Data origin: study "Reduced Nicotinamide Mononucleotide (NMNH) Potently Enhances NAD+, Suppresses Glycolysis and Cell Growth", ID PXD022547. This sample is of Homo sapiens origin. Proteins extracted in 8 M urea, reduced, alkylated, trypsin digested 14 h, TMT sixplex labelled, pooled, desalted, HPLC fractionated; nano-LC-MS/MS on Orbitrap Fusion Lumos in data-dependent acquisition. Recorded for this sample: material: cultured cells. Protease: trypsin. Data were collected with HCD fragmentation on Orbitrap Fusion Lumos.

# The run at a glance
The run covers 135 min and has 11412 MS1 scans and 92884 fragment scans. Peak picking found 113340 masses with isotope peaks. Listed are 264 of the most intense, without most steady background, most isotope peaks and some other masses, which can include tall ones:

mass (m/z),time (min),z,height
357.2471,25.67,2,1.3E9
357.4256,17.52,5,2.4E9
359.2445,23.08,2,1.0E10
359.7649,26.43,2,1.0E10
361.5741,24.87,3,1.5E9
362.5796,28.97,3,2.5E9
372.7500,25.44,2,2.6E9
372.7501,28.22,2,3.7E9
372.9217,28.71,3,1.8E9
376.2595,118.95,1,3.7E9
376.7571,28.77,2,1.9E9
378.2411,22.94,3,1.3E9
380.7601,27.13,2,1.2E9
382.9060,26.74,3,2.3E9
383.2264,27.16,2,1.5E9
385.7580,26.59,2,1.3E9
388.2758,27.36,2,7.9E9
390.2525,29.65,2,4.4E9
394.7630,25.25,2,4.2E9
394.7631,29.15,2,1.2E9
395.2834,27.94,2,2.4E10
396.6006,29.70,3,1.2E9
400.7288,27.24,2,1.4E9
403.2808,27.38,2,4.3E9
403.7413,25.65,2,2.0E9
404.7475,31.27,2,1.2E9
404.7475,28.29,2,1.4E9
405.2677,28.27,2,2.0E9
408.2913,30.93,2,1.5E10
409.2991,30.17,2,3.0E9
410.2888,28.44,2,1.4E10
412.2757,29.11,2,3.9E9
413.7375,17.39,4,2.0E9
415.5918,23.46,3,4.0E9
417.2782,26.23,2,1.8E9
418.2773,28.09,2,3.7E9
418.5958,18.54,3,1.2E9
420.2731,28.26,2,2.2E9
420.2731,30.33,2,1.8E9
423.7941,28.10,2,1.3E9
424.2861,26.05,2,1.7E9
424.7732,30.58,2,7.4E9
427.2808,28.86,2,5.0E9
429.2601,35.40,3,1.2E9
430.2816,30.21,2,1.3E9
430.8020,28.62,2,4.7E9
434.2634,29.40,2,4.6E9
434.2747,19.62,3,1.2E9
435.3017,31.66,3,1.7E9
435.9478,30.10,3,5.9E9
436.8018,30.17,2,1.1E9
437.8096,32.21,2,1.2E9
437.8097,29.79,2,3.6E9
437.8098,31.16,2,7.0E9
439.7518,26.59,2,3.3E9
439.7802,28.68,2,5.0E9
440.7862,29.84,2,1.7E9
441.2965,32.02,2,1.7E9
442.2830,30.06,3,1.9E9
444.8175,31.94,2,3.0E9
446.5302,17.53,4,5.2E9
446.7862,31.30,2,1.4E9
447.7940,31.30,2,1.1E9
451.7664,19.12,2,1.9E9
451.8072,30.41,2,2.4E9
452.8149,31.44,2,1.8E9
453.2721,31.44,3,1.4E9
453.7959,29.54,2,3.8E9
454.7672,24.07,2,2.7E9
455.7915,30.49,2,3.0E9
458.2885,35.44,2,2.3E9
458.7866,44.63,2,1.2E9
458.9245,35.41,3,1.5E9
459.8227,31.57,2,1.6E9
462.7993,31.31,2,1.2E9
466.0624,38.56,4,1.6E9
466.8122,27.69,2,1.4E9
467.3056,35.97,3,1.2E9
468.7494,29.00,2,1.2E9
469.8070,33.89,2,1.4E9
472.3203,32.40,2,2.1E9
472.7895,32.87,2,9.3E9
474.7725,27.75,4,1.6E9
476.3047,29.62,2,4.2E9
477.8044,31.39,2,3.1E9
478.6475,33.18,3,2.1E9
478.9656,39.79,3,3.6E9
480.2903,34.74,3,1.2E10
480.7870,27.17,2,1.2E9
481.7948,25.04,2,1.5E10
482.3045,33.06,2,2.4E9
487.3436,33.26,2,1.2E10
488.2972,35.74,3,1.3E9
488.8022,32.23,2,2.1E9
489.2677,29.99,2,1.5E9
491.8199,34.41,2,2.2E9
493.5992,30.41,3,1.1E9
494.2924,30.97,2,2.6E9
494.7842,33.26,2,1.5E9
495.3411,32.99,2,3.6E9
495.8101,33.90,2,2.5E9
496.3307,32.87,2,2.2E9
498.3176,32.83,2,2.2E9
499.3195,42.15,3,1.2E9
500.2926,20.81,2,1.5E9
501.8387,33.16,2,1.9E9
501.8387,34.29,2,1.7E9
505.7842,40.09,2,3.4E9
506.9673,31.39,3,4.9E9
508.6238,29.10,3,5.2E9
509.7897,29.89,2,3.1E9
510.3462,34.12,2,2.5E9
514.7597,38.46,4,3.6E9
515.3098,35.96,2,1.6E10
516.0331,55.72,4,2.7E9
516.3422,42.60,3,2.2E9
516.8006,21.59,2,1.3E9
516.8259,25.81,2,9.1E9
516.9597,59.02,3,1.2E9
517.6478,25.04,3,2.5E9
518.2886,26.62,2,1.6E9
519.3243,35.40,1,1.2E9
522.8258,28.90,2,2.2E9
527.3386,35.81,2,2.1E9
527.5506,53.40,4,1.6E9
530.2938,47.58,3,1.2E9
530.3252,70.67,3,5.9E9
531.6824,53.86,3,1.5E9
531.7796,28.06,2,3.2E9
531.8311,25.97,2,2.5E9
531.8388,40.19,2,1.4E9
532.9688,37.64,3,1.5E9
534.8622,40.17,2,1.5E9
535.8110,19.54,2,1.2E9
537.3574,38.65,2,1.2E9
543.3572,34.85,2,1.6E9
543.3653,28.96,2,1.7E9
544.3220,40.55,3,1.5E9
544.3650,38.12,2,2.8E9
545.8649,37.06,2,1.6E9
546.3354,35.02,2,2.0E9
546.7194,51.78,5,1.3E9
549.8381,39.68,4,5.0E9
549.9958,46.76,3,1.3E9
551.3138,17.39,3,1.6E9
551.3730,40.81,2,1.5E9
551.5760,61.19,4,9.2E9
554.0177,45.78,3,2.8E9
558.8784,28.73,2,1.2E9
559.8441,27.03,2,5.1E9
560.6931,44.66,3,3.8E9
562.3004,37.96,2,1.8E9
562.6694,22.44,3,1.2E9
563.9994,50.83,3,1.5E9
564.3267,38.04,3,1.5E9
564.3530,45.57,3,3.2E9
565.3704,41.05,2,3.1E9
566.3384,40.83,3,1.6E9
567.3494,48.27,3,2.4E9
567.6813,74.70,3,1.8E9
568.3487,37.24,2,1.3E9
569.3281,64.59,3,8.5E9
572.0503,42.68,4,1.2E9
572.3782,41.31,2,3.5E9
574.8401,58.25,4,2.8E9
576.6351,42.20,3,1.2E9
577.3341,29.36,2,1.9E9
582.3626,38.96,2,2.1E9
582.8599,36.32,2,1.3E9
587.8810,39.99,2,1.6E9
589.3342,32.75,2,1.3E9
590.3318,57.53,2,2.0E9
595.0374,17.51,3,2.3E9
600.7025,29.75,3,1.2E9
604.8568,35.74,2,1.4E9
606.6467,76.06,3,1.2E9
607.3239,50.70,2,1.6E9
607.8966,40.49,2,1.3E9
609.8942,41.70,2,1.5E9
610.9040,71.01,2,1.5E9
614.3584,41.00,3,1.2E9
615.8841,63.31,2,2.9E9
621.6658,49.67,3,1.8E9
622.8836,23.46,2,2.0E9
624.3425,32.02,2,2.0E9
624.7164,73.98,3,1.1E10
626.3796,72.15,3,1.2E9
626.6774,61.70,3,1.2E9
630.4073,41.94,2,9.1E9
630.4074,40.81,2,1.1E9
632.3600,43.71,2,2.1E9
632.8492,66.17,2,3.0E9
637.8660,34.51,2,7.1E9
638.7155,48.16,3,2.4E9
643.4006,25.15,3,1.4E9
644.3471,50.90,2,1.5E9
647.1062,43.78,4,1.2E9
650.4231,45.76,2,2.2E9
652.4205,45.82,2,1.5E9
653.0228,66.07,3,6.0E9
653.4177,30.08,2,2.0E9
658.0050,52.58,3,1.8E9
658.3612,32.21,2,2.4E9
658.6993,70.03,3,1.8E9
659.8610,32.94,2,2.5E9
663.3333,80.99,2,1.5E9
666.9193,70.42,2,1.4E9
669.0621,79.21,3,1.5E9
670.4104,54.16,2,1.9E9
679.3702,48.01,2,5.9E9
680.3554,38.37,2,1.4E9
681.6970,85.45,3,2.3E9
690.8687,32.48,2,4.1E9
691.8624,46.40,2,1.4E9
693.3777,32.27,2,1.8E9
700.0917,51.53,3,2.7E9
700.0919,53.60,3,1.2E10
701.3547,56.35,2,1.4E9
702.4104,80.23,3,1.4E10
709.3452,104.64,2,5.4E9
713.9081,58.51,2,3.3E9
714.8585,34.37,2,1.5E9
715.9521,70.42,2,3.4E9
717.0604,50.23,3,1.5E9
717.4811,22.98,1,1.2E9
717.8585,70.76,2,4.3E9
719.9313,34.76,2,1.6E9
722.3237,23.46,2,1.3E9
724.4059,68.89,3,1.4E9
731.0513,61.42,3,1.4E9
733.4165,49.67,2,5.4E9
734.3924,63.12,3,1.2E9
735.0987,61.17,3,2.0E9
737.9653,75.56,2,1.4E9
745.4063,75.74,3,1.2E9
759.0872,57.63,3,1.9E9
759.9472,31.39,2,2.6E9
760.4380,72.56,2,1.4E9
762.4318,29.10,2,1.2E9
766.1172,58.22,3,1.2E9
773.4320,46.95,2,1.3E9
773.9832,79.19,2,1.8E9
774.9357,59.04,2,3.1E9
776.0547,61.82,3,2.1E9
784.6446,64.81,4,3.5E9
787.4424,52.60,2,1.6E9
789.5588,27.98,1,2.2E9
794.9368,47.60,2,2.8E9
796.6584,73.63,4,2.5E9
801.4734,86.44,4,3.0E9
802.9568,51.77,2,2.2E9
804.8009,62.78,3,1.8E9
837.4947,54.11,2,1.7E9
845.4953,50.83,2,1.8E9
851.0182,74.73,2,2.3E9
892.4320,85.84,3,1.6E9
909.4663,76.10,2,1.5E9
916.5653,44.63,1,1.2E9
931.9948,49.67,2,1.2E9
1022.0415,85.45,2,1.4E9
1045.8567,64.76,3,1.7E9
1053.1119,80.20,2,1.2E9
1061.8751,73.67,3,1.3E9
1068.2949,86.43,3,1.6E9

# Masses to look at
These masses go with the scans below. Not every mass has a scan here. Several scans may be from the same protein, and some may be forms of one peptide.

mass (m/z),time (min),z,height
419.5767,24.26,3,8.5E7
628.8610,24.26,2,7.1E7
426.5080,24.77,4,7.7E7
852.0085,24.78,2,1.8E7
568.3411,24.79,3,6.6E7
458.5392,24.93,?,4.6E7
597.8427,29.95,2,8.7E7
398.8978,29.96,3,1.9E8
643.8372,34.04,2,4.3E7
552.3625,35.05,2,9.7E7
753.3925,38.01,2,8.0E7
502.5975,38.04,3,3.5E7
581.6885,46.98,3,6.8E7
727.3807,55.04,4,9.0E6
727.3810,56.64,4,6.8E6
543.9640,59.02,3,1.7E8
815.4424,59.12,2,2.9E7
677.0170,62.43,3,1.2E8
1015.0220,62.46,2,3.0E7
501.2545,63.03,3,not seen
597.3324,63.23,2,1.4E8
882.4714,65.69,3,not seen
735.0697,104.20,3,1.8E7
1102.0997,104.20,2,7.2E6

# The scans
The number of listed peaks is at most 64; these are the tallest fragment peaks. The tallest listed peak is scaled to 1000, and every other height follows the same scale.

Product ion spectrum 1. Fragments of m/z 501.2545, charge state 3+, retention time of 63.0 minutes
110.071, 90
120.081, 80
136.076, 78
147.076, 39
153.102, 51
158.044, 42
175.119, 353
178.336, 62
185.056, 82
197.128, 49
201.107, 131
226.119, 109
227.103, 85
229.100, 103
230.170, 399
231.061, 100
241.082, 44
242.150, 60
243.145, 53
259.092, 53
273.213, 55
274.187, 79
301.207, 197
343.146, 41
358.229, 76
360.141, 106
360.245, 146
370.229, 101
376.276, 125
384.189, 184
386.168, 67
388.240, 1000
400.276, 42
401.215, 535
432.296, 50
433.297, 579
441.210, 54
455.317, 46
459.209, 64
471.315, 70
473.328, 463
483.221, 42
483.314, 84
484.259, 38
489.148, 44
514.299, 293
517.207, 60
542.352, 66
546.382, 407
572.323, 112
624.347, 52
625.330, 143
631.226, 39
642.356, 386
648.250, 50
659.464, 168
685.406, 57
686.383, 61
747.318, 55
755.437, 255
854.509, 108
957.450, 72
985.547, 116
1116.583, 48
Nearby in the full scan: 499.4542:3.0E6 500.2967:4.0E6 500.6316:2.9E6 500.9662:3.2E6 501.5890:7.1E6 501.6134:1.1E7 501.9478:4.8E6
Marked peaks: 147.076 a2 | 175.119 y1 | 201.107 y3^2 | 343.146 NPM internal | 360.141 PMM internal | 384.189 y3-NH3 | 386.168 b4 | 401.215 y3 | 459.209 PMMV internal | 514.299 y4 | 517.207 b5 | 624.347 y5-H2O | 625.330 y5-NH3 | 631.226 b6-NH3 | 642.356 y5 | 648.250 b6 | 747.318 b7 | 755.437 y6 | 854.509 y7 | 985.547 y8 | 1116.583 y9
Interpretation: SSNPMMVLQLPER
Confidence in the match: confident

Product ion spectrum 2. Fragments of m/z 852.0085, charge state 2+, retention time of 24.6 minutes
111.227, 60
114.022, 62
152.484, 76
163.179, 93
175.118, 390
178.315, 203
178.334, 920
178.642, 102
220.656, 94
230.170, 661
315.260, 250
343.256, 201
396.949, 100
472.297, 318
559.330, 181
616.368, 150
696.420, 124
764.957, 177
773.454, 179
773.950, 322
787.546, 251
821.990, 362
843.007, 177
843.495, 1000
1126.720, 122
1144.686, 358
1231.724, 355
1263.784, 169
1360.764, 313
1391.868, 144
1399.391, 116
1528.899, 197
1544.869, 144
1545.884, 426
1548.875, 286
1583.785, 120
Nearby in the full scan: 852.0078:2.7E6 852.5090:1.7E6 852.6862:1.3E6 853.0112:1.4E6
Marked peaks: 175.118 y1 | 230.170 whole tag | 315.260 a1 | 343.256 b1 | 472.297 b2 | 559.330 b3 | 616.368 y8^2 | 696.420 b8^2 | 764.957 b9^2 | 843.007 parent-H2O^2 | 843.495 parent-NH3^2 | 1126.720 b6 | 1144.686 y7 | 1231.724 y8 | 1263.784 b7 | 1360.764 y9 | 1391.868 b8 | 1528.899 b9
Interpretation: (tmt)-IESPLK(tmt)HQHR
Confidence in the match: confident

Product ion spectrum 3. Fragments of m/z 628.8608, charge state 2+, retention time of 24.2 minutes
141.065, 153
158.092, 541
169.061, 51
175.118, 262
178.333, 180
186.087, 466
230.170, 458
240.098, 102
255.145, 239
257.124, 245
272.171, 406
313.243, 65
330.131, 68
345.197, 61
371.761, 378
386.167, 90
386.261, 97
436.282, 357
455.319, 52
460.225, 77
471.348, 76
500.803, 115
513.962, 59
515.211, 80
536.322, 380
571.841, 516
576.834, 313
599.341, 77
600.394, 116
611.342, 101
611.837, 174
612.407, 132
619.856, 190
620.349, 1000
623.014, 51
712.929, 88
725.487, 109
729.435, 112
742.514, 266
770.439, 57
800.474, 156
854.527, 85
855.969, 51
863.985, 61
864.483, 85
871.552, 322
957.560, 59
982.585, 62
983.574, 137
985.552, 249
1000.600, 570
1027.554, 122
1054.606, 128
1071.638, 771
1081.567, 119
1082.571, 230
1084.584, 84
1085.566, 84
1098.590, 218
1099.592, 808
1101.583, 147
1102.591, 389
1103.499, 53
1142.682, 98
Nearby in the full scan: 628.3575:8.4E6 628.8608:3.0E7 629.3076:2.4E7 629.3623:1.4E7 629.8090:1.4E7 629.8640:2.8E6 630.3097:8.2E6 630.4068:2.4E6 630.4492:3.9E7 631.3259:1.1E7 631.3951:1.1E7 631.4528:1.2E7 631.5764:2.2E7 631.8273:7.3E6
Marked peaks: 158.092 a2 | 169.061 b2-NH3 | 175.118 y1 | 186.087 b2 | 230.170 whole tag | 240.098 b3-NH3 | 255.145 y2-NH3 | 257.124 b3 | 272.171 y2 | 330.131 AEE internal | 371.761 y4^2 | 386.167 b4 | 436.282 y5^2 | 455.319 K(tmt)P internal | 471.348 LK(tmt) internal | 500.803 y6^2 | 515.211 b5 | 536.322 y7^2 | 571.841 y8^2 | 600.394 ELK(tmt) internal | 612.407 y3-NH3 | 619.856 parent-H2O^2 | 620.349 parent-NH3^2 | 725.487 y4-NH3 | 729.435 EELK(tmt) internal | 742.514 y4 | 854.527 y5-NH3 | 871.552 y5 | 957.560 a7 | 982.585 y6-H2O | 983.574 y6-NH3 | 985.552 b7 | 1000.600 y6 | 1054.606 y7-NH3 | 1071.638 y7 | 1142.682 y8
Interpretation: NAAEELK(tmt)PR
Confidence in the match: confident

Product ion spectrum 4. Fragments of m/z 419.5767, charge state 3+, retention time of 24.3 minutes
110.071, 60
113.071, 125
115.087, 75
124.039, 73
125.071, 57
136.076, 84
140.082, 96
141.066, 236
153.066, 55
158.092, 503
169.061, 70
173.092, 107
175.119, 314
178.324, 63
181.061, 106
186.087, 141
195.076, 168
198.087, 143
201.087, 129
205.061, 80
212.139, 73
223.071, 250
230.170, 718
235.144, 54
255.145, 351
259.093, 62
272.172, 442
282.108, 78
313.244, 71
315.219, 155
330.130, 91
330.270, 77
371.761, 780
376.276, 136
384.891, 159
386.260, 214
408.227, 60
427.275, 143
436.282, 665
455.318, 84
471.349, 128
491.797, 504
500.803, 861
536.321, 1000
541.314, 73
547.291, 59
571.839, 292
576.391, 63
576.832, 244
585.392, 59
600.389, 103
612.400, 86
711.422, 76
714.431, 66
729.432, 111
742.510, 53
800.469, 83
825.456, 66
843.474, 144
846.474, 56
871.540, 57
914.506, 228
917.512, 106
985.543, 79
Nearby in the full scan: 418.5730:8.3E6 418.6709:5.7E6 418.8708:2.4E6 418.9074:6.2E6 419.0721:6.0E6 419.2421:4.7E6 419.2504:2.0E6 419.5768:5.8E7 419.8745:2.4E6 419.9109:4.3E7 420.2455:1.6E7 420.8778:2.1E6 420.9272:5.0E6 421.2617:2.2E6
Same neutral mass as scan 3, in a different charge state and at about the same time. The peaks in common include that scan's y1, y2, y4, y4^2, y5^2, y6^2, y7^2 and y8^2.
Marked peaks: 158.092 a2 | 169.061 b2-NH3 | 173.092 AE-CO internal | 175.119 y1 | 186.087 b2 | 201.087 AE internal | 230.170 whole tag | 255.145 y2-NH3 | 259.093 EE internal | 272.172 y2 | 315.219 y3^2 | 330.130 AEE internal | 371.761 y4^2 | 427.275 y5-H2O^2 | 436.282 y5^2 | 455.318 K(tmt)P internal | 471.349 LK(tmt) internal | 491.797 y6-H2O^2 | 500.803 y6^2 | 536.321 y7^2 | 571.839 y8^2 | 600.389 ELK(tmt) internal | 612.400 y3-NH3 | 729.432 EELK(tmt) internal | 742.510 y4 | 985.543 b7
Interpretation: NAAEELK(tmt)PR
Confidence in the match: confident

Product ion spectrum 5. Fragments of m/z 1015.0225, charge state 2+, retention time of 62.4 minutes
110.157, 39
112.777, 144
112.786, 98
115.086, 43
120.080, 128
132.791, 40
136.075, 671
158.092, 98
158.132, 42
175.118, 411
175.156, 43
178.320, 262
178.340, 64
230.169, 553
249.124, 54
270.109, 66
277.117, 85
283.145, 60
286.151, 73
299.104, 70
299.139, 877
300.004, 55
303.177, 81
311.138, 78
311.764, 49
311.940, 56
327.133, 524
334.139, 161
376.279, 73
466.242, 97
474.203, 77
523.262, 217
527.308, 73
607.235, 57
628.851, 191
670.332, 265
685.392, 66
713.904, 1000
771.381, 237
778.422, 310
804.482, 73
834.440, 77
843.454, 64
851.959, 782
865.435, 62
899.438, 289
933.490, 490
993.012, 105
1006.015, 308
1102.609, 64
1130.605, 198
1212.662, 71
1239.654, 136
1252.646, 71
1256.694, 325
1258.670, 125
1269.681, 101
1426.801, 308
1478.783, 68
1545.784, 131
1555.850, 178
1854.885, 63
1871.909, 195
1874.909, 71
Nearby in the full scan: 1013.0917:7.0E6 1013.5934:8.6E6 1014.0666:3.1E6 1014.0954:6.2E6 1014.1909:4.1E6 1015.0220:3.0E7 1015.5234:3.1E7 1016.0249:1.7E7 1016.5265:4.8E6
Marked peaks: 120.080 immonium F | 136.075 immonium Y | 158.092 y1-NH3 | 175.118 y1 | 230.169 whole tag | 249.124 TF internal | 277.117 FE internal | 283.145 YF-CO internal | 286.151 y3-NH3 | 299.139 a2 | 303.177 y3 | 311.138 YF internal | 327.133 b2 | 334.139 FEG internal | 466.242 y4 | 474.203 b3 | 523.262 y5 | 628.851 y9^2 | 670.332 y6 | 685.392 y10^2 | 713.904 y11^2 | 771.381 y7 | 778.422 y12^2 | 843.454 y13-NH3^2 | 851.959 y13^2 | 899.438 y8 | 933.490 y14^2 | 1006.015 parent-H2O^2 | 1102.609 a7 | 1130.605 b7 | 1256.694 y9 | 1258.670 b8 | 1426.801 y11 | 1545.784 b11-H2O | 1555.850 y12
Interpretation: YYFEGIK(tmt)QTFGYGAR
Confidence in the match: confident

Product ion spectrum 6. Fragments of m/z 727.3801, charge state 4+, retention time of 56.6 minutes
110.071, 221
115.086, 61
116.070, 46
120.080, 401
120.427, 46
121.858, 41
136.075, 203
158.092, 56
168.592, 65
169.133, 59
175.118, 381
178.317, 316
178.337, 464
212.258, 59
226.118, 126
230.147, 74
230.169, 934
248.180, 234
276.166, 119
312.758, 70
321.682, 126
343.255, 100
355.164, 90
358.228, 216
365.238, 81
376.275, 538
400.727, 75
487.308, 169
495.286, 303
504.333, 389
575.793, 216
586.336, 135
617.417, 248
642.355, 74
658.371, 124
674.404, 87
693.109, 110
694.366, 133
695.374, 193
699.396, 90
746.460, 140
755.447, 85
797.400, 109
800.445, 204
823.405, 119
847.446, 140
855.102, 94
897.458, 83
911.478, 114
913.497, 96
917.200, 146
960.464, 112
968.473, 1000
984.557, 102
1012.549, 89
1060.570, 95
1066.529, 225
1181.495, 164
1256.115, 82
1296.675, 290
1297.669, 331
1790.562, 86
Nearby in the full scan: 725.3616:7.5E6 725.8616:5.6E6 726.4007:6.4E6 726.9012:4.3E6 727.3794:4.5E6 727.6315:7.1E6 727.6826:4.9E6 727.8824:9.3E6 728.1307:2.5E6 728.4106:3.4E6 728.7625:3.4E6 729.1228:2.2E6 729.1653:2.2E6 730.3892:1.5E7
Marked peaks: 110.071 immonium H | 120.080 immonium F | 230.169 whole tag | 321.682 b3^2 | 358.228 b1 | 376.275 y1 | 487.308 y2-NH3 | 495.286 b2 | 504.333 y2 | 617.417 y3 | 642.355 b3 | 746.460 y4 | 968.473 b15^2
Interpretation: (tmt)-QHFISFDTDRSGTVDPQELQK(tmt)
Confidence in the match: fairly confident

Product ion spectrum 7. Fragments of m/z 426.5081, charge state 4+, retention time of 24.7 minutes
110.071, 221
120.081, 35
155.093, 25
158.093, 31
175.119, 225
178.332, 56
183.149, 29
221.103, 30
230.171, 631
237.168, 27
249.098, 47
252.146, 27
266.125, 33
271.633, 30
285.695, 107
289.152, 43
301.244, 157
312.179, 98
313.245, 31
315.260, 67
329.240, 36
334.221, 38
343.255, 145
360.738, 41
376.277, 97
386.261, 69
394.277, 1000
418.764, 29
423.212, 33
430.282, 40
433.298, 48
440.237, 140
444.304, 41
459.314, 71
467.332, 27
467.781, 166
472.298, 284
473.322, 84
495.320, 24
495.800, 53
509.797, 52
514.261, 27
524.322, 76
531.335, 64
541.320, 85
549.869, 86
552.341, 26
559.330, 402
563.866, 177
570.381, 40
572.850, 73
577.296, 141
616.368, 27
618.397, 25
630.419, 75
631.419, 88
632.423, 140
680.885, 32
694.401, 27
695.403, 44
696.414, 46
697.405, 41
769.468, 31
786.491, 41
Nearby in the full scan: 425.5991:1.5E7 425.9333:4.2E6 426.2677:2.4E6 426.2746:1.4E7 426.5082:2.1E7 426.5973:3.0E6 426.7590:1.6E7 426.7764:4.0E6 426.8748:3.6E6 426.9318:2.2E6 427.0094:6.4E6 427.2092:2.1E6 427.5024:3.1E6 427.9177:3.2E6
Same neutral mass as scan 2, in a different charge state and at about the same time. The peaks in common include that scan's b1, b2, b3, y1 and y8^2.
Marked peaks: 110.071 immonium H | 158.093 y1-NH3 | 175.119 y1 | 230.171 whole tag | 266.125 HQ internal | 289.152 y4^2 | 312.179 y2 | 315.260 a1 | 343.255 b1 | 423.212 y3-NH3 | 440.237 y3 | 444.304 a2 | 467.781 y5^2 | 472.298 b2 | 524.322 y6^2 | 531.335 a3 | 541.320 b3-H2O | 559.330 b3 | 563.866 b6^2 | 572.850 y7^2 | 577.296 y4 | 616.368 y8^2 | 680.885 y9^2 | 769.468 b5
Interpretation: (tmt)-IESPLK(tmt)HQHR
Confidence in the match: confident

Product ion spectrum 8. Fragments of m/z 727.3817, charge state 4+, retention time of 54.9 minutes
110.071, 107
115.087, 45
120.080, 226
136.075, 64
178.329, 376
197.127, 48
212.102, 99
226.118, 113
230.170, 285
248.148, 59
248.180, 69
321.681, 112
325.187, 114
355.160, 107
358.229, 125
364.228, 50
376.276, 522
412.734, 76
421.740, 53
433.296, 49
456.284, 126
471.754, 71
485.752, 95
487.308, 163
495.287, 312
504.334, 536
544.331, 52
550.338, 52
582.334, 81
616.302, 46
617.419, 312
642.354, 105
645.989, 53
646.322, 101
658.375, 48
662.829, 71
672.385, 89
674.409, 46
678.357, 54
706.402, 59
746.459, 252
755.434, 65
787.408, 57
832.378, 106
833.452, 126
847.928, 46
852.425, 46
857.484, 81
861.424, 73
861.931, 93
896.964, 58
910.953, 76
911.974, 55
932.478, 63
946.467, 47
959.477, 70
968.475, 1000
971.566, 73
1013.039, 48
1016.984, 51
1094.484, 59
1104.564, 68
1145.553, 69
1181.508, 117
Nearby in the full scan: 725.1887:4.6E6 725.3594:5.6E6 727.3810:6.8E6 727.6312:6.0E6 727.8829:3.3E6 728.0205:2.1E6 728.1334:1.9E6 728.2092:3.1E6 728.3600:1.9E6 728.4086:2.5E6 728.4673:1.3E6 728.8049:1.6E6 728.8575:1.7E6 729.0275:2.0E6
Same precursor as scan 6, but 2 min earlier. Recurring here: scan 6's b2, b3, b3^2, b15^2, y1, y2, y3 and y4.
Marked peaks: 110.071 immonium H | 120.080 immonium F | 226.118 PQ internal | 230.170 whole tag | 248.148 b2^2 | 321.681 b3^2 | 355.160 PQE internal | 358.229 b1 | 376.276 y1 | 412.734 b5-H2O^2 | 421.740 b5^2 | 487.308 y2-NH3 | 495.287 b2 | 504.334 y2 | 617.419 y3 | 642.354 b3 | 645.989 b15^3 | 646.322 b15^3 13C | 746.459 y4 | 755.434 b4 | 852.425 b13-H2O^2 | 857.484 y5-NH3 | 861.424 b13^2 | 861.931 b13^2 13C | 910.953 b14^2 | 959.477 y15^2 | 968.475 b15^2 | 971.566 y6 | 1104.564 b7 | 1145.553 b18^2
Interpretation: (tmt)-QHFISFDTDRSGTVDPQELQK(tmt)
Confidence in the match: confident

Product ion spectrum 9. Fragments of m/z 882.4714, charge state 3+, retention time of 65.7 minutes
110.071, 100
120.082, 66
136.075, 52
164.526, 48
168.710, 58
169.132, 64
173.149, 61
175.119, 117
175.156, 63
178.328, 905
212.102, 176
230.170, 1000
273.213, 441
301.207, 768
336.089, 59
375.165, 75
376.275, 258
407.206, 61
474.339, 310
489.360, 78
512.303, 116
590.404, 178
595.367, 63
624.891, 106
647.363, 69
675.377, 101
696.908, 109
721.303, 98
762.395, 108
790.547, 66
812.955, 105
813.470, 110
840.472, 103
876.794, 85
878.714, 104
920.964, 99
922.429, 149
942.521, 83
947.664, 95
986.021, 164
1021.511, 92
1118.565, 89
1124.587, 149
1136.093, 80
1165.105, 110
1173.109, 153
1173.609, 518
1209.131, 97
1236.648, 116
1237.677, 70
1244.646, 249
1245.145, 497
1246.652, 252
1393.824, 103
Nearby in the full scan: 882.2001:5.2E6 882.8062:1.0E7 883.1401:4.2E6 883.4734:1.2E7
Marked peaks: 136.075 immonium Y | 230.170 whole tag | 273.213 a1 | 301.207 b1 | 375.165 PNY internal | 376.275 y1 | 474.339 y4^2 | 489.360 y2 | 512.303 b3 | 590.404 y3 | 624.891 y6^2 | 675.377 b4 | 696.908 y8^2 | 721.303 PNYSC(cam)V internal | 762.395 b5 | 812.955 y10^2 | 876.794 parent-NH3^3 | 922.429 b6 | 942.521 y12^2 | 947.664 y4 | 986.021 y13^2 | 1021.511 b7 | 1124.587 y15^2 | 1173.109 y16^2
Interpretation: (tmt)-APNYSC(cam)VMTGSWDK(tmt)TLK(tmt)
Confidence in the match: confident

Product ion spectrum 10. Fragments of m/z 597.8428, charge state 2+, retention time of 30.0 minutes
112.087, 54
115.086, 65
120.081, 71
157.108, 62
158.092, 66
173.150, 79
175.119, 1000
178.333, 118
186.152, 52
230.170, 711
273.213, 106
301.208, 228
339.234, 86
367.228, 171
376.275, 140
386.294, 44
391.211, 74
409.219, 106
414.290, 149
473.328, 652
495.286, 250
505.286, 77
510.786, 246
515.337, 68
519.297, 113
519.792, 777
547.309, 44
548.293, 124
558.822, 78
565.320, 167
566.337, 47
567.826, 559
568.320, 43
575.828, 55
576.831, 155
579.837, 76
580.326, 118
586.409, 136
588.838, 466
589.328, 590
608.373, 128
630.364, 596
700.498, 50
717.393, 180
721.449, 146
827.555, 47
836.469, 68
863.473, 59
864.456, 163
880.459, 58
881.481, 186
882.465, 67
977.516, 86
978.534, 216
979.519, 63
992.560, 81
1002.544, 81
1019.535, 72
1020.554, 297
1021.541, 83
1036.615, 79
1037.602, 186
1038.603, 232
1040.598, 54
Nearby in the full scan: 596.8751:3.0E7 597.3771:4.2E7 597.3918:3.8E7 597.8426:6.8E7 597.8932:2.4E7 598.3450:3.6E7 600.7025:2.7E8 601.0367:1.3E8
Marked peaks: 112.087 immonium R-NH3 | 120.081 immonium F | 157.108 y1-H2O | 158.092 y1-NH3 | 175.119 y1 | 230.170 whole tag | 273.213 a1 | 301.208 b1 | 386.294 a2 | 414.290 b2 | 510.786 b7^2 | 515.337 b3 | 547.309 y4-H2O | 548.293 y4-NH3 | 565.320 y4 | 588.838 parent-H2O^2 | 589.328 parent-NH3^2 | 630.364 b4 | 717.393 b5 | 836.469 a6 | 864.456 b6 | 1002.544 b7-H2O | 1020.554 b7
Interpretation: (tmt)-ALTDSFRR
Confidence in the match: confident

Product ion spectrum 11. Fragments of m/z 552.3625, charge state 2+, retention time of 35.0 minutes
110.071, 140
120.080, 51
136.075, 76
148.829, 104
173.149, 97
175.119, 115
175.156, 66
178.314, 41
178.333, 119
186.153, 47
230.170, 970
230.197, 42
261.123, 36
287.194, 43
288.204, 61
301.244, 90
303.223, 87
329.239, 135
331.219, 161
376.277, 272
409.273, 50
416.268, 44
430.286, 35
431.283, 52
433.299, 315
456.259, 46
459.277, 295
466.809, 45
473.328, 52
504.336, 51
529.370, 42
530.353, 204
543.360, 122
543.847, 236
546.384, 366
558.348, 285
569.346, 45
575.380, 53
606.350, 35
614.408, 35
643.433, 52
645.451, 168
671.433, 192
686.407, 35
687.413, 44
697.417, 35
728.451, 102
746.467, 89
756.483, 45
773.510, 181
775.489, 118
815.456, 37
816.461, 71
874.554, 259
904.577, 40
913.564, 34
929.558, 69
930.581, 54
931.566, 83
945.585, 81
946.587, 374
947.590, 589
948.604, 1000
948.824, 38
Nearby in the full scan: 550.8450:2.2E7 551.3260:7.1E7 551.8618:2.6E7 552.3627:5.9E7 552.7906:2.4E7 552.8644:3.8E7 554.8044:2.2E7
Marked peaks: 230.170 whole tag | 303.223 a1 | 331.219 b1 | 376.277 y1 | 416.268 y2-NH3 | 430.286 b2 | 433.299 y2 | 473.328 a3 | 530.353 a4 | 543.360 parent-H2O^2 | 543.847 parent-NH3^2 | 546.384 y3 | 558.348 b4 | 643.433 a5 | 671.433 b5 | 728.451 b6 | 756.483 y6-NH3 | 773.510 y6
Interpretation: (tmt)-TVAGIGK(tmt)
Confidence in the match: fairly confident

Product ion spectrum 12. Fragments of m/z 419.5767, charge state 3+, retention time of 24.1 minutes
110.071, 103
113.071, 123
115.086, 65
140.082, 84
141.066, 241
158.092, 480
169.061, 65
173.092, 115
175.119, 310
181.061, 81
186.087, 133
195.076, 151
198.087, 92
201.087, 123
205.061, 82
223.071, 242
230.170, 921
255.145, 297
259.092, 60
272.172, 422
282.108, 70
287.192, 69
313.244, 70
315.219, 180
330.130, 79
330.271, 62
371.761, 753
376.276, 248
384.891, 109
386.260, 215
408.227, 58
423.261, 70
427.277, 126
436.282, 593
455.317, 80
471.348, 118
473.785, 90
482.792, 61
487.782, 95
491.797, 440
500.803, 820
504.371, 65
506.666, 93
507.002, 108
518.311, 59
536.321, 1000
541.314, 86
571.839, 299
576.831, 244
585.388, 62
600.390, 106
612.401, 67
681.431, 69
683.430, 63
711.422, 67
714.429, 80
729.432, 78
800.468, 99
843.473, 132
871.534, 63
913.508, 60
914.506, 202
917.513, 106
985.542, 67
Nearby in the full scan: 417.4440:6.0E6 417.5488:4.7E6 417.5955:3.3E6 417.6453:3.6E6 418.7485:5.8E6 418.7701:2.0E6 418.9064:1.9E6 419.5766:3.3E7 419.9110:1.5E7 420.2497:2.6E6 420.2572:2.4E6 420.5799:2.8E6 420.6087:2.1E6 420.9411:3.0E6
The same precursor as scan 4 and at about the same time. The peaks in common include that scan's y1, y2, y3^2, y4^2, y5^2, y6^2, y7^2 and y8^2.
Marked peaks: 158.092 a2 | 169.061 b2-NH3 | 173.092 AE-CO internal | 175.119 y1 | 186.087 b2 | 201.087 AE internal | 230.170 whole tag | 255.145 y2-NH3 | 259.092 EE internal | 272.172 y2 | 315.219 y3^2 | 330.130 AEE internal | 371.761 y4^2 | 427.277 y5-H2O^2 | 436.282 y5^2 | 455.317 K(tmt)P internal | 471.348 LK(tmt) internal | 491.797 y6-H2O^2 | 500.803 y6^2 | 536.321 y7^2 | 571.839 y8^2 | 600.390 ELK(tmt) internal | 612.401 y3-NH3 | 729.432 EELK(tmt) internal | 985.542 b7
Interpretation: NAAEELK(tmt)PR
Confidence in the match: confident

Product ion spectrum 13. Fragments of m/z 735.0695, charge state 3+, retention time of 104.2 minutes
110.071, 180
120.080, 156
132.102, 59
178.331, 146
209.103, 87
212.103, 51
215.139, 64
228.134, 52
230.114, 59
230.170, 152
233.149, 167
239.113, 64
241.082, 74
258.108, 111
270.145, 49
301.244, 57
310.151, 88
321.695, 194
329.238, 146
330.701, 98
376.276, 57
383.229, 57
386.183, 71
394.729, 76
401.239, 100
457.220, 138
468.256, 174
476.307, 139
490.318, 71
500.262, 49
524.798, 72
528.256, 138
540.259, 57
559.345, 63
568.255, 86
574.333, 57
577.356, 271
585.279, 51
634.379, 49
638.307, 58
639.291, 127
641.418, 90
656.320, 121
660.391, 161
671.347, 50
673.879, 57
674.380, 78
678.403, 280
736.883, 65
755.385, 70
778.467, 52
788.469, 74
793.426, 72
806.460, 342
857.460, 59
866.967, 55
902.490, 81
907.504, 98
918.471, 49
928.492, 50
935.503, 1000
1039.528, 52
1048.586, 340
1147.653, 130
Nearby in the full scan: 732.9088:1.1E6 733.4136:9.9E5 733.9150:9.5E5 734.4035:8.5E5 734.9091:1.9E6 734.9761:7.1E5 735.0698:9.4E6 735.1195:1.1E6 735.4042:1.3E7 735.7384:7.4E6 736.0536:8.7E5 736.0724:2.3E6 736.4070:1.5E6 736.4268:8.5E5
Marked peaks: 110.071 immonium H | 120.080 immonium F | 132.102 y1 | 209.103 HA internal | 212.103 TQ-H2O internal | 215.139 y2-H2O | 228.134 VQ internal | 230.114 TQ internal | 230.170 whole tag | 233.149 y2 | 239.113 TH internal | 258.108 QE internal | 270.145 PAT internal | 301.244 a1 | 310.151 THA internal | 329.238 b1 | 383.229 y4-H2O | 386.183 FTH internal | 401.239 y4 | 457.220 AFTH internal | 476.307 b2 | 559.345 b3-H2O | 577.356 b3 | 660.391 b4-H2O | 678.403 b4 | 778.467 a5 | 806.460 b5 | 857.460 y8 | 907.504 a6 | 918.471 b6-NH3 | 928.492 y9 | 935.503 b6 | 1039.528 y10-NH3 | 1048.586 b7 | 1147.653 b8
Interpretation: (tmt)-VFTTQELVQAFTHAPATL
Confidence in the match: confident

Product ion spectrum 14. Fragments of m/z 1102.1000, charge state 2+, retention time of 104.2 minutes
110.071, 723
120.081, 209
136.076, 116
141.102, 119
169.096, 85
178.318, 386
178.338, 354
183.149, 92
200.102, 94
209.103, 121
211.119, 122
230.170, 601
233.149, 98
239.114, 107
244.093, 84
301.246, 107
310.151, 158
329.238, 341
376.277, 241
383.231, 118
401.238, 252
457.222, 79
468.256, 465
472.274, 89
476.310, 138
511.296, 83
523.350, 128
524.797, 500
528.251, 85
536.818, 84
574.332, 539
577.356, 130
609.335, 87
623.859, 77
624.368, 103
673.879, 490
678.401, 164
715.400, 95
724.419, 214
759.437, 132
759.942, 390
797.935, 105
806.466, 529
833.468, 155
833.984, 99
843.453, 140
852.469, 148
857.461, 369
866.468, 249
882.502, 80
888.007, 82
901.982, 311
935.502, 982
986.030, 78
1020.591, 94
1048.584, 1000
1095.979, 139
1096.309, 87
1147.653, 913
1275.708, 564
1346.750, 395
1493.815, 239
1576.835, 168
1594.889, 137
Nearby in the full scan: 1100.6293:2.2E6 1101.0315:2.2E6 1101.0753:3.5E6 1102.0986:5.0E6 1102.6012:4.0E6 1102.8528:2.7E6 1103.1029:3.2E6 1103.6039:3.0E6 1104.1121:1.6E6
The same neutral mass as scan 13, at another charge and at about the same time. Shared peaks include that scan's b4, b5, b6, b7, b8, y2, y4 and y8.
Marked peaks: 110.071 immonium H | 120.081 immonium F | 141.102 AP-CO internal | 169.096 AP internal | 200.102 QA internal | 209.103 HA internal | 211.119 TH-CO internal | 230.170 whole tag | 233.149 y2 | 239.114 TH internal | 301.246 a1 | 310.151 THA internal | 329.238 b1 | 383.231 y4-H2O | 401.238 y4 | 457.222 AFTH internal | 472.274 y5 | 476.310 b2 | 577.356 b3 | 609.335 y6 | 678.401 b4 | 806.466 b5 | 857.461 y8 | 866.468 b13^2 | 901.982 b14^2 | 935.502 b6 | 986.030 b16^2 | 1020.591 a7 | 1048.584 b7 | 1147.653 b8 | 1275.708 b9 | 1346.750 b10 | 1493.815 b11 | 1576.835 b12-H2O
Interpretation: (tmt)-VFTTQELVQAFTHAPATL
Confidence in the match: confident

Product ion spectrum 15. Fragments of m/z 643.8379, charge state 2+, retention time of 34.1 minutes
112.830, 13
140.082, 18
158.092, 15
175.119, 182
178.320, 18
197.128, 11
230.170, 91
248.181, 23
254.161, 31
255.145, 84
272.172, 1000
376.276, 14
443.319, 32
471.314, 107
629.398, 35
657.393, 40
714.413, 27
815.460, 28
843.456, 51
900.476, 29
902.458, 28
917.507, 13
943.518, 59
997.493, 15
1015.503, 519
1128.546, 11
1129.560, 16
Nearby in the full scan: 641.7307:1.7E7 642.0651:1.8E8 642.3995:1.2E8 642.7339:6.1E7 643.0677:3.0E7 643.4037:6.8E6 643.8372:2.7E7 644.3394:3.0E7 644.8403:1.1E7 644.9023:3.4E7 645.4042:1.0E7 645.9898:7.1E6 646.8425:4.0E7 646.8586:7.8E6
Marked peaks: 158.092 y1-NH3 | 175.119 y1 | 230.170 whole tag | 254.161 y2-H2O | 255.145 y2-NH3 | 272.172 y2 | 443.319 a2 | 471.314 b2 | 629.398 a3 | 657.393 b3 | 714.413 b4 | 815.460 a5 | 843.456 b5 | 900.476 b6 | 997.493 b7-H2O | 1015.503 b7
Interpretation: (ac)-AK(tmt)WGEGDPR
Confidence in the match: confident

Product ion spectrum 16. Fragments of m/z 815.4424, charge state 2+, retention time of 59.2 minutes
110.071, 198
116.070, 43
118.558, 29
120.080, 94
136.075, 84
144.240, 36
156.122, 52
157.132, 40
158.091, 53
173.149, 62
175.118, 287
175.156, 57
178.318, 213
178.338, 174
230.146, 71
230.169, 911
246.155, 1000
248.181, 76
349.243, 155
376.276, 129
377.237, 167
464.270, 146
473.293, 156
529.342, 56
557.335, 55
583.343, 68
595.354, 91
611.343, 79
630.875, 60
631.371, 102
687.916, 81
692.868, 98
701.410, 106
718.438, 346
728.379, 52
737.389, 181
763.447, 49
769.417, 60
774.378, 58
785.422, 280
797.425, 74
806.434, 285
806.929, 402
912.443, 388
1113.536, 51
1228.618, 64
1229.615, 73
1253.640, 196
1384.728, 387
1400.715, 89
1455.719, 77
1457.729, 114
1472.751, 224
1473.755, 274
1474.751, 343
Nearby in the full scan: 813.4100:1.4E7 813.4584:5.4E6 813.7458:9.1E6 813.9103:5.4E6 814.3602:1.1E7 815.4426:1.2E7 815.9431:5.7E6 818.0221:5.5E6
Marked peaks: 120.080 immonium F | 158.091 y1-NH3 | 175.118 y1 | 230.169 whole tag | 246.155 y2 | 349.243 a1 | 377.237 b1 | 464.270 b2 | 473.293 DK(tmt) internal | 583.343 a3 | 611.343 b3 | 692.868 b7^2 | 701.410 y4-NH3 | 718.438 y4 | 728.379 b8^2 | 806.434 parent-H2O^2 | 806.929 parent-NH3^2 | 912.443 b5 | 1253.640 y8 | 1384.728 b7
Interpretation: (tmt)-FSFWDK(tmt)DAR
Confidence in the match: confident

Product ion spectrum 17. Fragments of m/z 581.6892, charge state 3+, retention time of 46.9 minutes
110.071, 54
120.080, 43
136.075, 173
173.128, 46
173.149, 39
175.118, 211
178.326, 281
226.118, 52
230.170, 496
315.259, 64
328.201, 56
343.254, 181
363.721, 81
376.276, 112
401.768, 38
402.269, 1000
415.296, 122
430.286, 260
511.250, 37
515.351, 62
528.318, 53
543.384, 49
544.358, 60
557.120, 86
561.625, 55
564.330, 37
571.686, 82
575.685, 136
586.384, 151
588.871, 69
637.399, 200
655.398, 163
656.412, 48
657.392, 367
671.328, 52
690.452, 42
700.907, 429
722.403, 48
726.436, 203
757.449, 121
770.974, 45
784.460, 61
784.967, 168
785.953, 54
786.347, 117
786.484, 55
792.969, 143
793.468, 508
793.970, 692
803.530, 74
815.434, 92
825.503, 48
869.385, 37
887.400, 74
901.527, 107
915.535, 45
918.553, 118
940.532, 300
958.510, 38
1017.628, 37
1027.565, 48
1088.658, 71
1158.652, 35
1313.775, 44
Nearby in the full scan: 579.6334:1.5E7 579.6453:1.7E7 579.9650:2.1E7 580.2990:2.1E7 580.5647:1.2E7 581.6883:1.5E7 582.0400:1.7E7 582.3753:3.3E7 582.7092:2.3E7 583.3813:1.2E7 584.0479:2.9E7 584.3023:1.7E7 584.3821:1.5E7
Marked peaks: 175.118 y1 | 226.118 PQ internal | 230.170 whole tag | 315.259 a1 | 343.254 b1 | 402.269 y5^2 | 430.286 b2 | 511.250 PQAVN(deam) internal | 515.351 y2-NH3 | 575.685 parent-H2O^3 | 586.384 y3-NH3 | 655.398 b4 | 657.392 y10^2 | 700.907 y11^2 | 726.436 b5 | 784.967 b11^2 | 803.530 y5 | 825.503 b6 | 901.527 y6-NH3 | 918.553 y6 | 940.532 b7 | 1017.628 y7 | 1027.565 b8 | 1088.658 y8 | 1313.775 y10
Interpretation: (tmt)-LSPQAVN(deam)SIAK(tmt)R
Confidence in the match: confident

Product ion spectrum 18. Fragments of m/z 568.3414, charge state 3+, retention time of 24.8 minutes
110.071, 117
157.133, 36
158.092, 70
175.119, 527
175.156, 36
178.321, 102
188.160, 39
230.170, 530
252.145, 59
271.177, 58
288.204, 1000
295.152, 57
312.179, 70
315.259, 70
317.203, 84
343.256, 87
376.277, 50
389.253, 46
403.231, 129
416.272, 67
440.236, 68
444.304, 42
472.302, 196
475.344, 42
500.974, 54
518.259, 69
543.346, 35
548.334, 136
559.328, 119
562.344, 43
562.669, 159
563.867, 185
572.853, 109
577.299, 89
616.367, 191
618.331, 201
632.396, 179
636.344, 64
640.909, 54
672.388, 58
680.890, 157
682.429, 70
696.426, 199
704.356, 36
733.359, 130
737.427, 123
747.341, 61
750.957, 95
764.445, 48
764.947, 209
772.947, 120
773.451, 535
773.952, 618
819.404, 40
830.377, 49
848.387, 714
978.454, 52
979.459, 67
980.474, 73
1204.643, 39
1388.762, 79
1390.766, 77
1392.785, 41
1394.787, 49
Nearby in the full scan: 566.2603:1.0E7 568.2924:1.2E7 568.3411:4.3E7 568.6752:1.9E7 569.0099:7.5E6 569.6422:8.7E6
Same neutral mass as scan 2, in a different charge state and at about the same time. Recurring here: that scan's b1, b2, b3, b8^2, b9^2, y1 and y8^2.
Marked peaks: 110.071 immonium H | 158.092 y1-NH3 | 175.119 y1 | 230.170 whole tag | 295.152 y2-NH3 | 312.179 y2 | 315.259 a1 | 343.256 b1 | 440.236 y3 | 444.304 a2 | 472.302 b2 | 559.328 b3 | 562.344 parent-H2O^3 | 562.669 parent-NH3^3 | 563.867 b6^2 | 572.853 y7^2 | 577.299 y4 | 616.367 y8^2 | 632.396 b7^2 | 680.890 y9^2 | 696.426 b8^2 | 764.947 b9^2
Interpretation: (tmt)-IESPLK(tmt)HQHR
Confidence in the match: confident

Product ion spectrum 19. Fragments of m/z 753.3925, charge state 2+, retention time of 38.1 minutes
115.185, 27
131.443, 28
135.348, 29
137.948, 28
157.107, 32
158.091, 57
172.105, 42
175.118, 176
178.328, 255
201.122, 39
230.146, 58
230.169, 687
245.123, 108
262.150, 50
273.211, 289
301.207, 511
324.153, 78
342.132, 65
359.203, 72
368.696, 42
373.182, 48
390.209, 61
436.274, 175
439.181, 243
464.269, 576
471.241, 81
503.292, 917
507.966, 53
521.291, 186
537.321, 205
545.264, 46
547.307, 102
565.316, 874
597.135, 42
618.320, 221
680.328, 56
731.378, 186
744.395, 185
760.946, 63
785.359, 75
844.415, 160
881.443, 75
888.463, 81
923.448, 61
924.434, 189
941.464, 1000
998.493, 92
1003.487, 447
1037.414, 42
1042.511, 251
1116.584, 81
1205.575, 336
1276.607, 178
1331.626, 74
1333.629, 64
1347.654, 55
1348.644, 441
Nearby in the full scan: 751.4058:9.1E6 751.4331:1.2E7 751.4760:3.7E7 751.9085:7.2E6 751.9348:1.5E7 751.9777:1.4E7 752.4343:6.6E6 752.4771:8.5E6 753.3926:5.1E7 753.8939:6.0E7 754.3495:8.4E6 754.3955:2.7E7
Marked peaks: 157.107 y1-H2O | 158.091 y1-NH3 | 175.118 y1 | 230.169 whole tag | 245.123 y2-NH3 | 262.150 y2 | 273.211 a1 | 301.207 b1 | 324.153 PPE internal | 373.182 y3-NH3 | 390.209 y3 | 436.274 a2 | 439.181 PPED internal | 464.269 b2 | 471.241 y8^2 | 503.292 y4 | 537.321 a3 | 547.307 b3-H2O | 565.316 b3 | 618.320 y5 | 744.395 parent-H2O^2 | 844.415 y7 | 888.463 b6 | 923.448 y8-H2O | 924.434 y8-NH3 | 941.464 y8 | 1003.487 b7 | 1042.511 y9 | 1116.584 b8 | 1205.575 y10
Interpretation: (tmt)-AYTPPEDLQSR
Confidence in the match: confident

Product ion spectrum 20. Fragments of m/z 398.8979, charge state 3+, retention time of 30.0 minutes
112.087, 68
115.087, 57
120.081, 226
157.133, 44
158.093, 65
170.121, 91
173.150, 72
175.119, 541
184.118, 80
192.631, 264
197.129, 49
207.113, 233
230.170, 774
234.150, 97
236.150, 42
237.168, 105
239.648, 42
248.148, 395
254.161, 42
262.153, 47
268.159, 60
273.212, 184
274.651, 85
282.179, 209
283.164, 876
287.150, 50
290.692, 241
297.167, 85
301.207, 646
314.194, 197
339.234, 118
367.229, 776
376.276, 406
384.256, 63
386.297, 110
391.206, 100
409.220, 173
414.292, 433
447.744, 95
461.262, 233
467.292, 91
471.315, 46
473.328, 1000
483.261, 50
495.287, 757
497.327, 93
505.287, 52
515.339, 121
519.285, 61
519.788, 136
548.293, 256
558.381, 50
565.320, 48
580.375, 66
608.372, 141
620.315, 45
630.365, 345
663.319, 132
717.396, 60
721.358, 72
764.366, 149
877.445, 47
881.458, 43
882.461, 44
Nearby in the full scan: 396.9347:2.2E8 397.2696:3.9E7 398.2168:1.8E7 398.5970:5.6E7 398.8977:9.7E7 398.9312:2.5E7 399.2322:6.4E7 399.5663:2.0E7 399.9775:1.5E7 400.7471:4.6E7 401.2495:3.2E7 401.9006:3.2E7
Same neutral mass as scan 10, in a different charge state and at about the same time. The peaks in common include that scan's b1, b2, b3, b4, b5, y1 and y4.
Marked peaks: 112.087 immonium R-NH3 | 120.081 immonium F | 158.093 y1-NH3 | 175.119 y1 | 230.170 whole tag | 239.648 y3^2 | 273.212 a1 | 274.651 y4-NH3^2 | 283.164 y4^2 | 301.207 b1 | 314.194 y2-NH3 | 386.297 a2 | 391.206 SFR internal | 414.292 b2 | 447.744 y7^2 | 461.262 y3-NH3 | 497.327 b3-H2O | 515.339 b3 | 548.293 y4-NH3 | 565.320 y4 | 630.365 b4 | 663.319 y5-NH3 | 717.396 b5 | 764.366 y6-NH3 | 877.445 y7-NH3
Interpretation: (tmt)-ALTDSFRR
Confidence in the match: confident

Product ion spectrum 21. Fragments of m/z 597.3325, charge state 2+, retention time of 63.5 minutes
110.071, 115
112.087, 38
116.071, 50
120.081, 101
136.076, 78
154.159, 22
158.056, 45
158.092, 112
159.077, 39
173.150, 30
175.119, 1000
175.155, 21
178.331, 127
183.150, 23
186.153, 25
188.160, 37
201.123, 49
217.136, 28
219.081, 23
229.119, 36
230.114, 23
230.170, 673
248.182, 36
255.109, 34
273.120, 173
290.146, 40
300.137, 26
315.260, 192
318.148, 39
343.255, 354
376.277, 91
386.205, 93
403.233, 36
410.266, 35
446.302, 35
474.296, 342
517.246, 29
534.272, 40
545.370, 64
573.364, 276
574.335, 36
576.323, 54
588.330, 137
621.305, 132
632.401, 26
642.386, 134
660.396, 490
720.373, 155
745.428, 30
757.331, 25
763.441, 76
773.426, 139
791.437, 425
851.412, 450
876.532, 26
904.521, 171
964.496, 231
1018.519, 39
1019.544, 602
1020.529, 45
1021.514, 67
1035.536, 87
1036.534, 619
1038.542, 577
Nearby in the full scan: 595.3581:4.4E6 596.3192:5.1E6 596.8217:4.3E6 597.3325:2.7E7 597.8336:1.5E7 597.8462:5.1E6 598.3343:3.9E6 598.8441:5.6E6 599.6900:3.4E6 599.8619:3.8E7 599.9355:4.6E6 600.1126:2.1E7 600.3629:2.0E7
Marked peaks: 112.087 immonium R-NH3 | 158.092 y1-NH3 | 175.119 y1 | 201.123 LD-CO internal | 219.081 SM internal | 229.119 LD internal | 230.170 whole tag | 273.120 y2-NH3 | 290.146 y2 | 300.137 MVS-H2O internal | 315.260 a1 | 318.148 MVS internal | 343.255 b1 | 386.205 y3-NH3 | 403.233 y3 | 446.302 a2 | 474.296 b2 | 517.246 y4-NH3 | 534.272 y4 | 545.370 a3 | 573.364 b3 | 588.330 parent-H2O^2 | 621.305 y5 | 632.401 a4 | 642.386 b4-H2O | 660.396 b4 | 720.373 y6 | 763.441 a5 | 773.426 b5-H2O | 791.437 b5 | 851.412 y7 | 876.532 a6 | 904.521 b6 | 1019.544 b7
Interpretation: (tmt)-LMVSMLDR
Confidence in the match: confident

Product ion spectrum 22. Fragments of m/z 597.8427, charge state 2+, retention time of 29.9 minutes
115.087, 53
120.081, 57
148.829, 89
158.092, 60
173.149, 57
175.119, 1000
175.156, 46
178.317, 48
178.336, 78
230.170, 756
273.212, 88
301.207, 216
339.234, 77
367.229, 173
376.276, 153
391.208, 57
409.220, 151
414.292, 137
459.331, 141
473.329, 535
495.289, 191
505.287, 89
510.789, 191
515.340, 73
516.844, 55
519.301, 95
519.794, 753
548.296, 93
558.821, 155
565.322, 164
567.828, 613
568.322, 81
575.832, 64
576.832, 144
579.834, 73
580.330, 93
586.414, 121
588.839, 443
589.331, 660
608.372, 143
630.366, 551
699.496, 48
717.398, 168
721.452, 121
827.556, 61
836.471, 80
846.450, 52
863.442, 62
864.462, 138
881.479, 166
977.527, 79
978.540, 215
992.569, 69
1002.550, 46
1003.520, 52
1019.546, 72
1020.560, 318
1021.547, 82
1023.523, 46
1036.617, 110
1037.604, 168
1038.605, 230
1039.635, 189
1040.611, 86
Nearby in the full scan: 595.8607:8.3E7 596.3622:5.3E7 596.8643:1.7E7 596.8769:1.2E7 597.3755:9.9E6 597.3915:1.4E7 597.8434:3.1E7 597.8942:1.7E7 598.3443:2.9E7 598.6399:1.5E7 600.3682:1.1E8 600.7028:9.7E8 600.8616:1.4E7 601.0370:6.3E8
The same precursor as scan 10 and at about the same time. Shared peaks include scan 10's b3, b4, b5, b6, b7, b7^2, y1 and y4.
Marked peaks: 120.081 immonium F | 158.092 y1-NH3 | 175.119 y1 | 230.170 whole tag | 273.212 a1 | 301.207 b1 | 391.208 y6^2 | 414.292 b2 | 510.789 b7^2 | 515.340 b3 | 548.296 y4-NH3 | 565.322 y4 | 588.839 parent-H2O^2 | 589.331 parent-NH3^2 | 630.366 b4 | 717.398 b5 | 836.471 a6 | 846.450 b6-H2O | 864.462 b6 | 992.569 a7 | 1002.550 b7-H2O | 1020.560 b7
Interpretation: (tmt)-ALTDSFRR
Confidence in the match: confident

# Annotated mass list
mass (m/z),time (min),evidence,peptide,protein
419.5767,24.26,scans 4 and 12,NAAEELK(tmt)PR,RAE1
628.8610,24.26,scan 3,NAAEELK(tmt)PR,RAE1
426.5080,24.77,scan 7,(tmt)-IESPLK(tmt)HQHR,RAE1
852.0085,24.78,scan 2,(tmt)-IESPLK(tmt)HQHR,RAE1
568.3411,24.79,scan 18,(tmt)-IESPLK(tmt)HQHR,RAE1
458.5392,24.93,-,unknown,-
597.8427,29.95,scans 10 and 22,(tmt)-ALTDSFRR,SRI
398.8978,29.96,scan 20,(tmt)-ALTDSFRR,SRI
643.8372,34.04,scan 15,(ac)-AK(tmt)WGEGDPR,AHSA1
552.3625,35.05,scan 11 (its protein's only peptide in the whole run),(tmt)-TVAGIGK(tmt),ABCB11 (rests on one peptide)
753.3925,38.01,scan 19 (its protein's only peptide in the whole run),(tmt)-AYTPPEDLQSR,MRPL50 (rests on one peptide)
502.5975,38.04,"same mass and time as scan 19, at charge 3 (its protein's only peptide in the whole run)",(tmt)-AYTPPEDLQSR,MRPL50 (rests on one peptide)
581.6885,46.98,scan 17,(tmt)-LSPQAVN(deam)SIAK(tmt)R,SRI
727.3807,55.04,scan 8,(tmt)-QHFISFDTDRSGTVDPQELQK(tmt),SRI
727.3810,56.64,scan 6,(tmt)-QHFISFDTDRSGTVDPQELQK(tmt),SRI
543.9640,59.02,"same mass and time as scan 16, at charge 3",(tmt)-FSFWDK(tmt)DAR,RAE1
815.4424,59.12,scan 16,(tmt)-FSFWDK(tmt)DAR,RAE1
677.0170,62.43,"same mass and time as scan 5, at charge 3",YYFEGIK(tmt)QTFGYGAR,AHSA1
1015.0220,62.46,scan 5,YYFEGIK(tmt)QTFGYGAR,AHSA1
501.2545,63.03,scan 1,SSNPMMVLQLPER,RAE1
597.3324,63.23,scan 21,(tmt)-LMVSMLDR,SRI
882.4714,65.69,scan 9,(tmt)-APNYSC(cam)VMTGSWDK(tmt)TLK(tmt),RAE1
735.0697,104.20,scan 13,(tmt)-VFTTQELVQAFTHAPATL,AHSA1
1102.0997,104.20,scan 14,(tmt)-VFTTQELVQAFTHAPATL,AHSA1

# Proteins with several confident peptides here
- Scans 1, 2, 3, 4, 7, 9, 12, 16 and 18: 5 peptides of mRNA export factor RAE1 (RAE1, P78406). These scans cover residues 138-154, 160-172, 207-216, 297-305 and 357-365 of its 368 residues.
- Scans 5, 13, 14 and 15: 3 peptides of Activator of 90 kDa heat shock protein ATPase homolog 1 (AHSA1, O95433). These scans cover residues 2-10, 225-242 and 322-336 of its 338 residues.
- Scans 6, 8, 10, 17, 20, 21 and 22: 4 peptides of Sorcin (SRI, P30626). These scans cover residues 77-84, 107-127, 136-147 and 168-175 of its 198 residues.